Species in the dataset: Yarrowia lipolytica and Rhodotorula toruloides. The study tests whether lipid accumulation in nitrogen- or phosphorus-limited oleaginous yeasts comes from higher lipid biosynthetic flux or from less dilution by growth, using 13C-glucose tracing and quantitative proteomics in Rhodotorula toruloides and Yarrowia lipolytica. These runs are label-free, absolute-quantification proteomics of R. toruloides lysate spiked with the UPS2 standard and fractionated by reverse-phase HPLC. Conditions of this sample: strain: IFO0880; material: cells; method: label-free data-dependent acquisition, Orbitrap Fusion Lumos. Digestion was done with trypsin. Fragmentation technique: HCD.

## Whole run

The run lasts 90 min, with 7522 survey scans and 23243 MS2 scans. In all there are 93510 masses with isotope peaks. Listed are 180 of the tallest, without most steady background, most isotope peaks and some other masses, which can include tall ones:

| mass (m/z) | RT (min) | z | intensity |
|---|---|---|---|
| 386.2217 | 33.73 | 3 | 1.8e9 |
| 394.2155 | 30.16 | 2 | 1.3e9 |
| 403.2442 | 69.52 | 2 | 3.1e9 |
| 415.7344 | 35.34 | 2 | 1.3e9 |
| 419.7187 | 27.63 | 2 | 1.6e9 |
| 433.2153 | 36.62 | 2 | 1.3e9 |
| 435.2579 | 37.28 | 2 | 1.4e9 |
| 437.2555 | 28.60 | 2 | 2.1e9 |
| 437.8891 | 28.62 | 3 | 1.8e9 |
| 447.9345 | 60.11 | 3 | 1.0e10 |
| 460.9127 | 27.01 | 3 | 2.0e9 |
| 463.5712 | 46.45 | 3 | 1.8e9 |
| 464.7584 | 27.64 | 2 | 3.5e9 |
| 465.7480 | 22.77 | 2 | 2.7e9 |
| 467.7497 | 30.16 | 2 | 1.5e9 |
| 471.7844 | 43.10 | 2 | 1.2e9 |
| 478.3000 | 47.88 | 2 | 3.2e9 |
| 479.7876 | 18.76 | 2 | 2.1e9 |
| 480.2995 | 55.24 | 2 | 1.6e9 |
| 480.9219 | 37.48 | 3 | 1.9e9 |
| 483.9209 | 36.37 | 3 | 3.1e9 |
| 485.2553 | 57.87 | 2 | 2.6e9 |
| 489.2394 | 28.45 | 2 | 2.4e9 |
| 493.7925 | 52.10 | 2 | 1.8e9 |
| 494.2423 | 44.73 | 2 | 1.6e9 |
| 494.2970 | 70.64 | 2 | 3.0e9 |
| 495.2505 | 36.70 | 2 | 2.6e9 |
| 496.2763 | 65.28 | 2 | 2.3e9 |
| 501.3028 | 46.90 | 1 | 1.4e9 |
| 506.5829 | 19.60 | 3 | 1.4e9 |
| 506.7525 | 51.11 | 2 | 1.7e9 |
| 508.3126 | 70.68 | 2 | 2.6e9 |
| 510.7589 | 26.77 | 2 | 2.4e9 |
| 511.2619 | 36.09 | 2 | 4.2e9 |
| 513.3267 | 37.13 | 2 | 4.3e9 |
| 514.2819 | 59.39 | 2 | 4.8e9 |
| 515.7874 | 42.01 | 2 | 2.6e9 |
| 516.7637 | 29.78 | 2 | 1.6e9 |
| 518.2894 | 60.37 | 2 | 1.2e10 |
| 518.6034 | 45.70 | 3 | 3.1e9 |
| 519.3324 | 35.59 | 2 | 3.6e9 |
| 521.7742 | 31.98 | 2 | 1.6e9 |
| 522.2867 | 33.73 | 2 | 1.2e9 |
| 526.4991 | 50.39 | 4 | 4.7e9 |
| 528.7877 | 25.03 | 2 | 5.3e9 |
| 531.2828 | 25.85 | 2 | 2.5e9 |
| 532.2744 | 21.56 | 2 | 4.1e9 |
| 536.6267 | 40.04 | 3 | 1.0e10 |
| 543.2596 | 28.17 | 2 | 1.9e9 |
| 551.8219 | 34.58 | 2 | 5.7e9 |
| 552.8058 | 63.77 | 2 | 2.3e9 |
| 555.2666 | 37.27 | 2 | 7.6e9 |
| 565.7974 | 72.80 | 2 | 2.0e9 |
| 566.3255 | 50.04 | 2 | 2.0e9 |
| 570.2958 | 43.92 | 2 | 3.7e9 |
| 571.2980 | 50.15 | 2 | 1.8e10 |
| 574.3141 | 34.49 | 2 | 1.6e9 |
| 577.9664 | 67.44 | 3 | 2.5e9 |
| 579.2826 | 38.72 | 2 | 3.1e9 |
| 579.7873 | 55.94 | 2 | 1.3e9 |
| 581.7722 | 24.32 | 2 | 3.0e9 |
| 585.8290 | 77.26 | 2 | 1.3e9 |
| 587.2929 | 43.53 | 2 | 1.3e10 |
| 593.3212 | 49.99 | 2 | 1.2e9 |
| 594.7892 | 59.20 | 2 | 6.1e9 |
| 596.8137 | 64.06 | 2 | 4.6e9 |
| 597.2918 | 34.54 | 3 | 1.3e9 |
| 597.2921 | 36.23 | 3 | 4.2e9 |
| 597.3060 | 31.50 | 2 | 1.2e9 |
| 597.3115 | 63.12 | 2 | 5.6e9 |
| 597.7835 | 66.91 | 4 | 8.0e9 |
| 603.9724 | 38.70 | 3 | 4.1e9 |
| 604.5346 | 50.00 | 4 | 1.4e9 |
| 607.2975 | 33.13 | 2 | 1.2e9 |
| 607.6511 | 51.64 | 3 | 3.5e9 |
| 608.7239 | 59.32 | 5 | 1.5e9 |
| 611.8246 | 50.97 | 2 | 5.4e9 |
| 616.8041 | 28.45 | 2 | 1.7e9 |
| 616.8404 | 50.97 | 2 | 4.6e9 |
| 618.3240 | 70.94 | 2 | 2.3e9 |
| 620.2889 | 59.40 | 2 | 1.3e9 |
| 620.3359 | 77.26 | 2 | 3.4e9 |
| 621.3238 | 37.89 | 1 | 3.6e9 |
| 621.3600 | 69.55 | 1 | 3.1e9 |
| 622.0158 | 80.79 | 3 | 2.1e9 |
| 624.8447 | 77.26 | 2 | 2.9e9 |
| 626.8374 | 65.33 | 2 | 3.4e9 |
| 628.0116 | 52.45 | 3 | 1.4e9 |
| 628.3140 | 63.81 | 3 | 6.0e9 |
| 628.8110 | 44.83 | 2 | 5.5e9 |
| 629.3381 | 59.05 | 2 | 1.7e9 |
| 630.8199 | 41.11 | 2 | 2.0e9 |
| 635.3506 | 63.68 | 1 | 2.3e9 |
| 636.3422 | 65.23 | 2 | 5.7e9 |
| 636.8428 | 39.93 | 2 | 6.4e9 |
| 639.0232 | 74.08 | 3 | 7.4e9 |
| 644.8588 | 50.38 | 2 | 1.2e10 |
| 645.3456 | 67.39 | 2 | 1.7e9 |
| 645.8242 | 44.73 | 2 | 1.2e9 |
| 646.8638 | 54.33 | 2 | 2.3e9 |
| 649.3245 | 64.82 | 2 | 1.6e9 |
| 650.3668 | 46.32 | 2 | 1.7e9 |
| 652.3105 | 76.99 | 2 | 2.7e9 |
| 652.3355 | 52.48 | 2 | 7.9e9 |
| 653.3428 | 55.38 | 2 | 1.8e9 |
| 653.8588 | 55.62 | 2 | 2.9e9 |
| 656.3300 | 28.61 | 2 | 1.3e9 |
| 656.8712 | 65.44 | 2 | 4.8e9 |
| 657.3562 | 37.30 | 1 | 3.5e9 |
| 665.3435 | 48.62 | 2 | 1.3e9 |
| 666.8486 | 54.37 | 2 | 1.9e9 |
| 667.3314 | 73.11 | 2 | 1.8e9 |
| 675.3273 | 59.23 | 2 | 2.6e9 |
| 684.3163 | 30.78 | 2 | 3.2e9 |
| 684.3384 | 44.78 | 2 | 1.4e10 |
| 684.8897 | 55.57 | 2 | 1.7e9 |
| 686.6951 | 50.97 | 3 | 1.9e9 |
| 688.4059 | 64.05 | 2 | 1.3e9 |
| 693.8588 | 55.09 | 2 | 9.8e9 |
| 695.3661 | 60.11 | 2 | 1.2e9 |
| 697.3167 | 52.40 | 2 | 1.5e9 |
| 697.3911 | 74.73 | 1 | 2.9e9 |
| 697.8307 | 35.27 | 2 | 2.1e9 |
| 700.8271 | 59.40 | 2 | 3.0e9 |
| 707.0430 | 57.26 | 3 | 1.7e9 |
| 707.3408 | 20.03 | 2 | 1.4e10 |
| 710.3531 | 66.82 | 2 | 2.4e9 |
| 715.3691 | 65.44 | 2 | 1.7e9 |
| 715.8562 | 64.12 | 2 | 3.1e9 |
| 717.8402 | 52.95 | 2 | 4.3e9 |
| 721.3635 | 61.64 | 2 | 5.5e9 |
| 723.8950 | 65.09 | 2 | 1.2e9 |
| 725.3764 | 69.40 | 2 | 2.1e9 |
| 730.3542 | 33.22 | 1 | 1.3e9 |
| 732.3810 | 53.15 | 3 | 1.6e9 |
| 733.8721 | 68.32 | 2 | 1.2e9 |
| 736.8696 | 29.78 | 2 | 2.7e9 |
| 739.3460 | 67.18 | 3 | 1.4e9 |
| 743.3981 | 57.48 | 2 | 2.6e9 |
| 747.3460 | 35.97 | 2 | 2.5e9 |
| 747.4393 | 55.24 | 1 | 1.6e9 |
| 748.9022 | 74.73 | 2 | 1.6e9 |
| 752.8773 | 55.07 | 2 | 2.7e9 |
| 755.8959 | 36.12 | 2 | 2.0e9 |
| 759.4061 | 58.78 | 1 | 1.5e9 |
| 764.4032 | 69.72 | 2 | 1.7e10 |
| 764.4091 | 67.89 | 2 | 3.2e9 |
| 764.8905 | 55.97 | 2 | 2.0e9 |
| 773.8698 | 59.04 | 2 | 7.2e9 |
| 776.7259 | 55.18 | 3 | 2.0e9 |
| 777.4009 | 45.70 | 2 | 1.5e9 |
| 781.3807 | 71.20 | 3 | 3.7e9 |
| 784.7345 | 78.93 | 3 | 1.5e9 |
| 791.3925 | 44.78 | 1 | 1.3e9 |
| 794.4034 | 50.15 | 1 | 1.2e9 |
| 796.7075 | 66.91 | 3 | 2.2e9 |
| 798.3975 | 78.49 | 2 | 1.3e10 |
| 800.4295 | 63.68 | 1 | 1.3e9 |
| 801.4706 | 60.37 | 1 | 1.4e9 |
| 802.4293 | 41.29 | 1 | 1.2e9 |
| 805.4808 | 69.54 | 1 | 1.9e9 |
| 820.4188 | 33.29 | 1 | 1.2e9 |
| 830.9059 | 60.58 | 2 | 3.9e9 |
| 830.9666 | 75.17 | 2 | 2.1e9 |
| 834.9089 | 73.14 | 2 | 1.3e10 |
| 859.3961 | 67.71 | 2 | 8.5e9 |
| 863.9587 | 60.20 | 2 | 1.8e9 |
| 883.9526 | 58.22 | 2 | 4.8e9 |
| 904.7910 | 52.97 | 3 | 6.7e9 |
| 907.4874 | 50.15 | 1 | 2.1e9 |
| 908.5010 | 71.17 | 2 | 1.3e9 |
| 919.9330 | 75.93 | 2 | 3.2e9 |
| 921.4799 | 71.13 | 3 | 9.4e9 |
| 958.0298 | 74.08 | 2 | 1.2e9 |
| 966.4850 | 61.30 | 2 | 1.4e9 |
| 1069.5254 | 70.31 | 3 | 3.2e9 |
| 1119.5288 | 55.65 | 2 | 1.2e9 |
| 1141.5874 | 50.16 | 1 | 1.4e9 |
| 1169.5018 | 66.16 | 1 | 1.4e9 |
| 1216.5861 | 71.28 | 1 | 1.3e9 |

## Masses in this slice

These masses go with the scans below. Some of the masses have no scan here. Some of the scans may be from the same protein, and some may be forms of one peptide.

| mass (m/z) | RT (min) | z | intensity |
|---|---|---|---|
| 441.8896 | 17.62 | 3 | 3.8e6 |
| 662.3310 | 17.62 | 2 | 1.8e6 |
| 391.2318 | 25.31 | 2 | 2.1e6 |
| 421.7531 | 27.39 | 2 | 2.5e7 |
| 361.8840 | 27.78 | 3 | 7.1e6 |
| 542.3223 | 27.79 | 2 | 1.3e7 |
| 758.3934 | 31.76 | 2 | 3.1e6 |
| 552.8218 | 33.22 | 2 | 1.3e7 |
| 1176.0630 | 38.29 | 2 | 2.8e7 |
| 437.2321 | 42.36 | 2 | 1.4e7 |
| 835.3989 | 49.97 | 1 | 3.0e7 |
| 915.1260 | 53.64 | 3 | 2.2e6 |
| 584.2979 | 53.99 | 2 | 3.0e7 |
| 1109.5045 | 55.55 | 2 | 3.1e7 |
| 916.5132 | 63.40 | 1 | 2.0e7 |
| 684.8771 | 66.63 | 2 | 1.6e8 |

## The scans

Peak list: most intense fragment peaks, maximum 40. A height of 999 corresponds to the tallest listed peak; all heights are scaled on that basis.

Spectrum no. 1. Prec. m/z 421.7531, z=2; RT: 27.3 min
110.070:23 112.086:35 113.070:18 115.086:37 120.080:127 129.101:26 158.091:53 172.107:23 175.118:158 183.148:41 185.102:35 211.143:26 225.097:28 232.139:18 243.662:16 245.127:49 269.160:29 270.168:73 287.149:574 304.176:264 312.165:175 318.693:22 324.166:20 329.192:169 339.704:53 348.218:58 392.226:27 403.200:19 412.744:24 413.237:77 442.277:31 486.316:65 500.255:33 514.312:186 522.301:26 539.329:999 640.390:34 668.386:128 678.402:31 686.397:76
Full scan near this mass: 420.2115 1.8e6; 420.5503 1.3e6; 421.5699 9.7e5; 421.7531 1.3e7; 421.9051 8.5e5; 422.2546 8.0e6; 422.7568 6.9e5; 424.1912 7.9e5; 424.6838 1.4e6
Best hit: FRPLPGR (prob. 99%)
Source protein: BY PROTMAP: gi|342319919|gb|EGU11864.1| Pre-mRNA-processing ATP-dependent RNA helicase PRP5 [Rhodotorula glutinis ATCC 204091] (FGENESH: predicted gene_2.226, A0A0K3CDE0)
Explained peaks:
y1+ 175.118
y2+ 232.139
y3+ 329.192
y4+ 442.277
y5+ 539.329
y5++ 270.168
y6++ 348.218
b2+ 304.176
b4+ 514.312
b6+ 668.386
y1-NH3+ 158.091
y3-NH3+ 312.165
y5-NH3+ 522.301
y6-NH3+ 678.402
y6-NH3++ 339.704
b2-NH3+ 287.149
a4+ 486.316
a6+ 640.390
precursor-H2O++ 412.744
precursor-NH3++ 413.237
PL-CO internal 183.148
PL internal 211.143
imm R-NH3 112.086
imm F 120.080

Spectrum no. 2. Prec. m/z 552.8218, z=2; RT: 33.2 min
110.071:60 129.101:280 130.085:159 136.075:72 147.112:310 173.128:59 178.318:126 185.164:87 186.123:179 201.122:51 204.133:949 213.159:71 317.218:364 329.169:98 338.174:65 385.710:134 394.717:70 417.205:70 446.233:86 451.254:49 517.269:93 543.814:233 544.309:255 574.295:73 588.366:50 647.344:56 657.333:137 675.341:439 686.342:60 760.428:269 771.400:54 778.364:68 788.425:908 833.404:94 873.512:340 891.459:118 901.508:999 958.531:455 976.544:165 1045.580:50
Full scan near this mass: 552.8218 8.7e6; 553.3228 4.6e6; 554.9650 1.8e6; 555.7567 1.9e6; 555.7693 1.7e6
Best hit: RSSSVGTLLGK (prob. 99%)
Source protein: Autophagy-related protein 14 (AAT19DRAFT_14813, A0A2T0A8W6)
Explained peaks:
y1+ 147.112
y2+ 204.133
y3+ 317.218
y6+ 588.366
b5+ 517.269
b6+ 574.295
b7+ 675.341
b7++ 338.174
b8+ 788.425
b8++ 394.717
b9+ 901.508
b9++ 451.254
b10+ 958.531
y1-H2O+ 129.101
y1-NH3+ 130.085
y2-H2O+ 186.123
b7-H2O+ 657.333
b7-H2O++ 329.169
b8-NH3+ 771.400
b8-H2O++ 385.710
a7+ 647.344
a8+ 760.428
a9+ 873.512
precursor-H2O++ 543.814
precursor-NH3++ 544.309

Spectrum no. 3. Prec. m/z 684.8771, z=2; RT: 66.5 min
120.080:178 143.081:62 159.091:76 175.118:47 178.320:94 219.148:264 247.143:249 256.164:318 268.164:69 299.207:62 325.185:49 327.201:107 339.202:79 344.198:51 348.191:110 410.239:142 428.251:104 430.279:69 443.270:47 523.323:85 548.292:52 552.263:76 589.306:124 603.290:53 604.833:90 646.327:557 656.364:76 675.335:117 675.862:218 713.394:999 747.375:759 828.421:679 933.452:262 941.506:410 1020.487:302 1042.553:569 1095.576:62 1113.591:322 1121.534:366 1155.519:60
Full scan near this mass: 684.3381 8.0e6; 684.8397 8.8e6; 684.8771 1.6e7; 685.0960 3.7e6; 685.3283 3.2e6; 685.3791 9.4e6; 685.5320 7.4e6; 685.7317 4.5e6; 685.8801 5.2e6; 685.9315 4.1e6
Best hit: AALATLDPADLAAR (prob. 99%)
Source protein: U3 small nucleolar RNA-associated protein 14 (AAT19DRAFT_14891, A0A2T0A970)
Explained peaks:
y1+ 175.118
y4+ 430.279
y7+ 713.394
y8+ 828.421
y9+ 941.506
y10+ 1042.553
y11+ 1113.591
b2+ 143.081
b3+ 256.164
b4+ 327.201
b5+ 428.251
b7+ 656.364
y7-H2O++ 348.191
y11-H2O+ 1095.576
y11-H2O++ 548.292
y12-H2O++ 604.833
b5-H2O+ 410.239
b6-H2O+ 523.323
a4+ 299.207
precursor-H2O++ 675.862
Probable co-eluting peptide: VFTSWTGGGAAASR (2+), giving b2+ 247.143, y7+ 589.306, y8+ 646.327, y9+ 747.375, y10+ 933.452, y11+ 1020.487, y12+ 1121.534

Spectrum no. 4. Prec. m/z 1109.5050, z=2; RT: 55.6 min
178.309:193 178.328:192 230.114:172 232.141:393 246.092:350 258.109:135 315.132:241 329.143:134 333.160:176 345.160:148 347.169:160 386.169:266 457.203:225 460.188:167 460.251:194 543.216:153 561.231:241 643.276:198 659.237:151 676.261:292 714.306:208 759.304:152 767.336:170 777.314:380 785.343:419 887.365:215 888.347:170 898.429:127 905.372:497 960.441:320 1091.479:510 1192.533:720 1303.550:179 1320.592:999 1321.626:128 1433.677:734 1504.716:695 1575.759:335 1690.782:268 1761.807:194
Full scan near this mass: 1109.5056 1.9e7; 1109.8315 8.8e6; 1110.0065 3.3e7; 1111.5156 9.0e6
Best hit: ADQAAADAAIQTMNEQELDGR (prob. 99%)
Source protein: FGENESH: predicted gene_11.96 protein (FGENESH: predicted gene_11.96, A0A0K3CJ98)
Explained peaks:
y2+ 232.141
y3+ 347.169
y4+ 460.251
y8+ 960.441
y9+ 1091.479
y10+ 1192.533
y11+ 1320.592
y12+ 1433.677
y13+ 1504.716
y14+ 1575.759
y15+ 1690.782
y16+ 1761.807
b3+ 315.132
b4+ 386.169
b5+ 457.203
b7+ 643.276
b8+ 714.306
b9+ 785.343
b10+ 898.429
y11-NH3+ 1303.550
b9-H2O+ 767.336
QT internal 230.114
MN internal 246.092
EQ internal 258.109

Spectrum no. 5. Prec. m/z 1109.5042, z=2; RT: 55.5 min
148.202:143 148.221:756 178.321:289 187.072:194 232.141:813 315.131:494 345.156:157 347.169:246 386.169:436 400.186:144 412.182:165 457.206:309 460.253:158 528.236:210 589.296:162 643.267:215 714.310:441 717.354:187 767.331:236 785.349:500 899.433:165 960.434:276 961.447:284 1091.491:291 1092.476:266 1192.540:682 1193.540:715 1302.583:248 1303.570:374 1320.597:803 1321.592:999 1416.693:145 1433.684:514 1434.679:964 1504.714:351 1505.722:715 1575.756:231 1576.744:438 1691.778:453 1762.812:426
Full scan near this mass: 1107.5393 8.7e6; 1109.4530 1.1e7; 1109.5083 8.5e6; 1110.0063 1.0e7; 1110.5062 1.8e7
Same precursor as scan 4 and at about the same time. Shared peaks include that scan's y4+, y8+, y9+, y10+, y11+, y12+, y13+ and y14+.
Best hit: ADQAAADAAIQTMNEQELDGR (prob. 99%)
Source protein: FGENESH: predicted gene_11.96 protein (FGENESH: predicted gene_11.96, A0A0K3CJ98)
Explained peaks:
y2+ 232.141
y3+ 347.169
y4+ 460.253
y5+ 589.296
y6+ 717.354
y8+ 960.434
y9+ 1091.491
y10+ 1192.540
y11+ 1320.597
y12+ 1433.684
y13+ 1504.714
y14+ 1575.756
b2+ 187.072
b3+ 315.131
b4+ 386.169
b5+ 457.206
b6+ 528.236
b7+ 643.267
b8+ 714.310
b9+ 785.349
y11-H2O+ 1302.583
y11-NH3+ 1303.570
b9-H2O+ 767.331
y10+ 13C 1193.540
y11+ 13C 1321.592

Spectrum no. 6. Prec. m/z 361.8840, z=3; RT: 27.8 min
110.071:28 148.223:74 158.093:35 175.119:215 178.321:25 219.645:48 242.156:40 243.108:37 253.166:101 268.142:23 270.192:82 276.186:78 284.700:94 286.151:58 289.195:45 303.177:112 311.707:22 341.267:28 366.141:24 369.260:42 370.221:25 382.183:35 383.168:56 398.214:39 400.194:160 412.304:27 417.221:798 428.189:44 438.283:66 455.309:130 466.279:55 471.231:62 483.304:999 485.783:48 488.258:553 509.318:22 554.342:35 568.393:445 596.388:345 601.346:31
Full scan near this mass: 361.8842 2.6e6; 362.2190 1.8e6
Best hit: IRVNIANQR (prob. 99%)
Source protein: FGENESH: predicted gene_11.96 protein (FGENESH: predicted gene_11.96, A0A0K3CJ98)
Explained peaks:
y1+ 175.119
y2+ 303.177
y3+ 417.221
y4+ 488.258
y5+ 601.346
y8++ 485.783
b2+ 270.192
b3+ 369.260
b4+ 483.304
b4++ 242.156
b5+ 596.388
y1-NH3+ 158.093
y2-NH3+ 286.151
y3-NH3+ 400.194
y4-NH3+ 471.231
b2-NH3+ 253.166
b4-NH3+ 466.279
a3+ 341.267
a4+ 455.309
a5+ 568.393
NQ internal 243.108
RVN internal 370.221

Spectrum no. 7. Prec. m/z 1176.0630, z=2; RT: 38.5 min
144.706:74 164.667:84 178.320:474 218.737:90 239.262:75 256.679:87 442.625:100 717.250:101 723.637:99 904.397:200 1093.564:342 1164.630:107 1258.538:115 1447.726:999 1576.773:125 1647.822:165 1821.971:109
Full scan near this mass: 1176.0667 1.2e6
Best hit: AAGATSSSAAEPDAAPTLSSSATTTK (prob. 60%) or something else (prob. 40%)
Source protein: U3 small nucleolar RNA-associated protein 14 (AAT19DRAFT_14891, A0A2T0A970), if the peptide is right
Explained peaks:
y11+ 1093.564
y12+ 1164.630
y15+ 1447.726
y16+ 1576.773
y17+ 1647.822
b11+ 904.397
b15+ 1258.538

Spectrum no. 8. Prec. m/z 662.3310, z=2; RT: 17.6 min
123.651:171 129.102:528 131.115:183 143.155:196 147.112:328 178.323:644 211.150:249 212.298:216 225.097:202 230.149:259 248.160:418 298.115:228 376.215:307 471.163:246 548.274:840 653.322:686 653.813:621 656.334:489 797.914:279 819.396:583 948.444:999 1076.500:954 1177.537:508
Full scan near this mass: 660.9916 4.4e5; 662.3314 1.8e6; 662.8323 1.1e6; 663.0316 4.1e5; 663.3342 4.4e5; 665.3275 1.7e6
Best hit: IDREAAYEQTK (prob. 99%)
Source protein: U3 small nucleolar RNA-associated protein 14 (AAT19DRAFT_14891, A0A2T0A970)
Explained peaks:
y1+ 147.112
y2+ 248.160
y3+ 376.215
y9++ 548.274
b6+ 656.334
b7+ 819.396
b8+ 948.444
b9+ 1076.500
b10+ 1177.537
y1-H2O+ 129.102
y2-H2O+ 230.149
precursor-H2O++ 653.322
precursor-NH3++ 653.813

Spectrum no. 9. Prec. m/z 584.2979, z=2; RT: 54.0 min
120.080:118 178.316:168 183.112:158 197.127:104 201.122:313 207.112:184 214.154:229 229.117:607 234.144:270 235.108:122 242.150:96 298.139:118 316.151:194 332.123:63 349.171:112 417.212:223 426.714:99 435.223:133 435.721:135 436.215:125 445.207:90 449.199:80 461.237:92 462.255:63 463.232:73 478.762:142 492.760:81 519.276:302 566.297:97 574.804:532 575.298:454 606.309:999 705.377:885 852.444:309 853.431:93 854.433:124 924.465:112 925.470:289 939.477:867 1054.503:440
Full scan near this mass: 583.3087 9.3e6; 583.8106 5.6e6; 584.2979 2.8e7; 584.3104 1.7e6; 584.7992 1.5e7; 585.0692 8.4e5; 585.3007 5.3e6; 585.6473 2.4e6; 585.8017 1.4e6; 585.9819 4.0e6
Best hit: LDSFVSGLDSK (prob. 99%)
Source protein: U3 small nucleolar RNA-associated protein 14 (AAT19DRAFT_14891, A0A2T0A970)
Explained peaks:
y2+ 234.144
y3+ 349.171
y4+ 462.255
y5+ 519.276
y6+ 606.309
y7+ 705.377
y8+ 852.444
y9+ 939.477
y10+ 1054.503
b2+ 229.117
b3+ 316.151
y9-H2O++ 461.237
b3-H2O+ 298.139
b4-H2O+ 445.207
a2+ 201.122
precursor-H2O++ 575.298
SF-CO internal 207.112
SF internal 235.108
DSFV internal 449.199
imm F 120.080

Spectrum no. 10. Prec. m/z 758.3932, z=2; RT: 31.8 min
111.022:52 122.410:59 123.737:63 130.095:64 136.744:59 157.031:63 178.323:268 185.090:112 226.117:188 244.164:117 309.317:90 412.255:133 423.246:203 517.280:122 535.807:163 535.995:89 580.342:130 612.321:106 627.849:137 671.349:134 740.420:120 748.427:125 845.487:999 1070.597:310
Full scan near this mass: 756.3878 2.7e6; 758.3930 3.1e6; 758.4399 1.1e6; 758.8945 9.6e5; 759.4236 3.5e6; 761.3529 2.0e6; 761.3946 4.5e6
Best hit: SSSPSPQPPAPAPAPK (prob. 99%)
Source protein: BY PROTMAP: gi|472584191|gb|EMS21797.1| RNA-binding protein [Rhodosporidium toruloides NP11] (FGENESH: predicted gene_10.115, A0A0K3CL48)
Explained peaks:
y2+ 244.164
y4+ 412.255
y6+ 580.342
y8+ 748.427
y9+ 845.487
y9++ 423.246
y11+ 1070.597
y11++ 535.807
y13++ 627.849
y14++ 671.349
SP internal 185.090
PQ internal 226.117

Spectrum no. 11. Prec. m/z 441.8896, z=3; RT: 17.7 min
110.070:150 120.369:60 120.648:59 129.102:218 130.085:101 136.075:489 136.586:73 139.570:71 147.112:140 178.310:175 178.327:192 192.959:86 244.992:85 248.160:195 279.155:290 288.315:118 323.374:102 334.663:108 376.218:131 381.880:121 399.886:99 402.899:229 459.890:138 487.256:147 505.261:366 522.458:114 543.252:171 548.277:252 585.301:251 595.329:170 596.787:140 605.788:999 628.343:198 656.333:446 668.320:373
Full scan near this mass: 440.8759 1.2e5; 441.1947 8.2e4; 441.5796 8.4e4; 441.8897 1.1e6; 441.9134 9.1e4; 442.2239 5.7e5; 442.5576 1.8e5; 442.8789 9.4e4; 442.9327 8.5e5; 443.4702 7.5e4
The same neutral mass as scan 8, in a different charge state and at about the same time. The peaks in common include scan 8's b6+, y1+, y2+, y3+ and y9++.
Best hit: IDREAAYEQTK (prob. 99%)
Source protein: U3 small nucleolar RNA-associated protein 14 (AAT19DRAFT_14891, A0A2T0A970)
Explained peaks:
y1+ 147.112
y2+ 248.160
y3+ 376.218
y4+ 505.261
y5+ 668.320
y5++ 334.663
y9++ 548.277
y10++ 605.788
b5+ 585.301
b6+ 656.333
y1-H2O+ 129.102
y1-NH3+ 130.085
y4-H2O+ 487.256
y10-H2O++ 596.787
a6+ 628.343
imm Y 136.075

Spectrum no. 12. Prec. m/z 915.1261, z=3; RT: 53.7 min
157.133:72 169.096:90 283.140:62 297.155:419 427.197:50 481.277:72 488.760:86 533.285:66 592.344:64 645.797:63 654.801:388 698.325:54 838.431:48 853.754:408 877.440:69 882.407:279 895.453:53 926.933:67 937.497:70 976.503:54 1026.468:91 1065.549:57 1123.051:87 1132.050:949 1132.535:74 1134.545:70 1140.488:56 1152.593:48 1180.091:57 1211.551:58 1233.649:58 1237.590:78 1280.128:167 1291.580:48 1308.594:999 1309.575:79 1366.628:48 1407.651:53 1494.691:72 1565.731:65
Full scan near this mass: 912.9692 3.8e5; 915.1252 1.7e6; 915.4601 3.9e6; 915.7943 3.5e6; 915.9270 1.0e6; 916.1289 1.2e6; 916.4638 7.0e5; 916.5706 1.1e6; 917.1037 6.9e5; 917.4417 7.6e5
Best hit: ALPAQPVVDTSVASVPANGSPSPSSHDR (prob. 90%)
Source protein: BY PROTMAP: gi|472584191|gb|EMS21797.1| RNA-binding protein [Rhodosporidium toruloides NP11] (FGENESH: predicted gene_10.115, A0A0K3CL48)
Explained peaks:
y6+ 698.325
y8+ 882.407
y10+ 1026.468
y11+ 1140.488
y12+ 1211.551
y13+ 1308.594
y13++ 654.801
y14+ 1407.651
y15+ 1494.691
y16+ 1565.731
y19++ 926.933
y23++ 1132.050
y26++ 1280.128
y26+++ 853.754
b5+ 481.277
y13-NH3+ 1291.580
y13-H2O++ 645.797
y23-H2O++ 1123.051
a2+ 157.133
PA internal 169.096
PAN internal 283.140
PAQ internal 297.155
PANGS internal 427.197
PAQPVV internal 592.344

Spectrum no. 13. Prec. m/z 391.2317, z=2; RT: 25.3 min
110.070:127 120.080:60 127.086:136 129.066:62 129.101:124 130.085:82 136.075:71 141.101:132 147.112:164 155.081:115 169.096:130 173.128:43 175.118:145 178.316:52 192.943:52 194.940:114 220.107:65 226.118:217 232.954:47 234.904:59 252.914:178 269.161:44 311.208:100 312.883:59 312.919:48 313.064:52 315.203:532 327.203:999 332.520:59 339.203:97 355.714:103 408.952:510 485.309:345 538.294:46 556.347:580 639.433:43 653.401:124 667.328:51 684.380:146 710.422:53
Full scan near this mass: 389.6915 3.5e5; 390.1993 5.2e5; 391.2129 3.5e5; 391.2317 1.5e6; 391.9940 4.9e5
Best hit: AGPAGLPAK (prob. 99%)
Source protein: BY PROTMAP: gi|342319919|gb|EGU11864.1| Pre-mRNA-processing ATP-dependent RNA helicase PRP5 [Rhodotorula glutinis ATCC 204091] (FGENESH: predicted gene_2.226, A0A0K3CDE0)
Explained peaks:
y1+ 147.112
y3+ 315.203
y5+ 485.309
y6+ 556.347
y7+ 653.401
y7++ 327.203
y8+ 710.422
y8++ 355.714
b2+ 129.066
b3+ 226.118
y1-H2O+ 129.101
y1-NH3+ 130.085
GP-CO internal 127.086
PA-CO internal 141.101
GP internal 155.081
PA internal 169.096
PAGL internal 339.203

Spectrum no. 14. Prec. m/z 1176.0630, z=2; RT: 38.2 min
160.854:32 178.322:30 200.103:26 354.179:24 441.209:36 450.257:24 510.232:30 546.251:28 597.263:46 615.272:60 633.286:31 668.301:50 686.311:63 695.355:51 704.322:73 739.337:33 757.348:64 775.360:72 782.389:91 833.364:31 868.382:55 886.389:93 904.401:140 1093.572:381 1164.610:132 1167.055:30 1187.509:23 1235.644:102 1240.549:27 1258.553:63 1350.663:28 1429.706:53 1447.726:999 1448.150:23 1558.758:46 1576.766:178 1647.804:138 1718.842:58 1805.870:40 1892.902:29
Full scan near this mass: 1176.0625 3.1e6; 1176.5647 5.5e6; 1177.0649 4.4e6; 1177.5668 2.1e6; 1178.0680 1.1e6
Best hit: AAGATSSSAAEPDAAPTLSSSATTTK (prob. 99%)
Source protein: U3 small nucleolar RNA-associated protein 14 (AAT19DRAFT_14891, A0A2T0A970)
Explained peaks:
y4+ 450.257
y7+ 695.355
y8+ 782.389
y11+ 1093.572
y12+ 1164.610
y13+ 1235.644
y14+ 1350.663
y15+ 1447.726
y16+ 1576.766
y17+ 1647.804
y18+ 1718.842
y19+ 1805.870
y20+ 1892.902
b3+ 200.103
b7+ 546.251
b8+ 633.286
b9+ 704.322
b10+ 775.360
b11+ 904.401
b14+ 1187.509
b15+ 1258.553
y15-H2O+ 1429.706
y16-H2O+ 1558.758
b5-H2O+ 354.179
b6-H2O+ 441.209
b8-H2O+ 615.272
b9-H2O+ 686.311
b10-H2O+ 757.348
b11-H2O+ 886.389
b15-H2O+ 1240.549
precursor-H2O++ 1167.055

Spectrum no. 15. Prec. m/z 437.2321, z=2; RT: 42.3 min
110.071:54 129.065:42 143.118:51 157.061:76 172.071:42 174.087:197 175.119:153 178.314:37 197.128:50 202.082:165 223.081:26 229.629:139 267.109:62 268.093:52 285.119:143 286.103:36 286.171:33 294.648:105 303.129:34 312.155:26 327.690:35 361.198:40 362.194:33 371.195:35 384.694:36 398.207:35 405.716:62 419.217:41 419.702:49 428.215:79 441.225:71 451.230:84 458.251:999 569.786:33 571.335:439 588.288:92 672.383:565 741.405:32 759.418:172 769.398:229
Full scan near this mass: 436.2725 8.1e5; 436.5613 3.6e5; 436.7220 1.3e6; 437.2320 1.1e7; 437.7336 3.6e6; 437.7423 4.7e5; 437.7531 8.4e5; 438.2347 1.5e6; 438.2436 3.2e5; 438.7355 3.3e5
Best hit: NSTLPWR (prob. 99%)
Source protein: BY PROTMAP: gi|342319919|gb|EGU11864.1| Pre-mRNA-processing ATP-dependent RNA helicase PRP5 [Rhodotorula glutinis ATCC 204091] (FGENESH: predicted gene_2.226, A0A0K3CDE0)
Explained peaks:
y1+ 175.119
y2+ 361.198
y3+ 458.251
y4+ 571.335
y4++ 286.171
y5+ 672.383
y6+ 759.418
b2+ 202.082
b3+ 303.129
y3-NH3+ 441.225
y5-H2O++ 327.690
y6-H2O+ 741.405
b3-H2O+ 285.119
b3-NH3+ 286.103
b4-H2O+ 398.207
a2+ 174.087

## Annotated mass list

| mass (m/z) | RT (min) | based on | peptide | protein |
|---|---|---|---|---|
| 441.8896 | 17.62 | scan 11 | IDREAAYEQTK | U3 small nucleolar RNA-associated protein 14 (A0A2T0A970) |
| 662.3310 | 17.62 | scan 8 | IDREAAYEQTK | U3 small nucleolar RNA-associated protein 14 (A0A2T0A970) |
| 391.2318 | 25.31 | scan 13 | AGPAGLPAK | BY PROTMAP: gi|342319919|gb|EGU11864.1| Pre-mRNA-processing ATP-dependent RNA helicase PRP5 [Rhodotorula glutinis ATCC 204091] (A0A0K3CDE0) |
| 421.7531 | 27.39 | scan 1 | FRPLPGR | BY PROTMAP: gi|342319919|gb|EGU11864.1| Pre-mRNA-processing ATP-dependent RNA helicase PRP5 [Rhodotorula glutinis ATCC 204091] (A0A0K3CDE0) |
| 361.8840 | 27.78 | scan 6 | IRVNIANQR | FGENESH: predicted gene_11.96 protein (A0A0K3CJ98) |
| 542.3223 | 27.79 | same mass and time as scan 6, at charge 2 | IRVNIANQR | FGENESH: predicted gene_11.96 protein (A0A0K3CJ98) |
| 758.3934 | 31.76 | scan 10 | SSSPSPQPPAPAPAPK | BY PROTMAP: gi|472584191|gb|EMS21797.1| RNA-binding protein [Rhodosporidium toruloides NP11] (A0A0K3CL48) |
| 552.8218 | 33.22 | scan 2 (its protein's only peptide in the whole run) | RSSSVGTLLGK | Autophagy-related protein 14 (A0A2T0A8W6) (rests on one peptide) |
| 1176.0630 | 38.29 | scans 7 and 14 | AAGATSSSAAEPDAAPTLSSSATTTK | U3 small nucleolar RNA-associated protein 14 (A0A2T0A970) |
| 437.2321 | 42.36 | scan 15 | NSTLPWR | BY PROTMAP: gi|342319919|gb|EGU11864.1| Pre-mRNA-processing ATP-dependent RNA helicase PRP5 [Rhodotorula glutinis ATCC 204091] (A0A0K3CDE0) |
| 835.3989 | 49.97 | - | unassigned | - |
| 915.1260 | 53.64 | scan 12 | ALPAQPVVDTSVASVPANGSPSPSSHDR | BY PROTMAP: gi|472584191|gb|EMS21797.1| RNA-binding protein [Rhodosporidium toruloides NP11] (A0A0K3CL48) |
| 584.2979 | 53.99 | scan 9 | LDSFVSGLDSK | U3 small nucleolar RNA-associated protein 14 (A0A2T0A970) |
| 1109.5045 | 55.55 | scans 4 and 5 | ADQAAADAAIQTMNEQELDGR | FGENESH: predicted gene_11.96 protein (A0A0K3CJ98) |
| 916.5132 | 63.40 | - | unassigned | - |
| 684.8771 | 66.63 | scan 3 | AALATLDPADLAAR | U3 small nucleolar RNA-associated protein 14 (A0A2T0A970) |

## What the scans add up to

- Scans 1, 13 and 15: 3 peptides of BY PROTMAP: gi|342319919|gb|EGU11864.1| Pre-mRNA-processing ATP-dependent RNA helicase PRP5 [Rhodotorula glutinis ATCC 204091] (FGENESH: predicted gene_2.226, A0A0K3CDE0). These scans cover residues 290-298, 1335-1341 and 1378-1384 of its 1534 residues.
- Scans 3, 8, 9, 11 and 14: 4 peptides of U3 small nucleolar RNA-associated protein 14 (AAT19DRAFT_14891, A0A2T0A970). These scans cover residues 271-281, 390-400, 483-496 and 751-776 of its 1084 residues. Scan 7 may belong here too.
- Scans 4, 5 and 6: 2 peptides of FGENESH: predicted gene_11.96 protein (FGENESH: predicted gene_11.96, A0A0K3CJ98). These scans cover residues 52-72 and 74-82 of its 206 residues.
- Scans 10 and 12: 2 peptides of BY PROTMAP: gi|472584191|gb|EMS21797.1| RNA-binding protein [Rhodosporidium toruloides NP11] (FGENESH: predicted gene_10.115, A0A0K3CL48). These scans cover residues 31-46 and 905-932 of its 939 residues.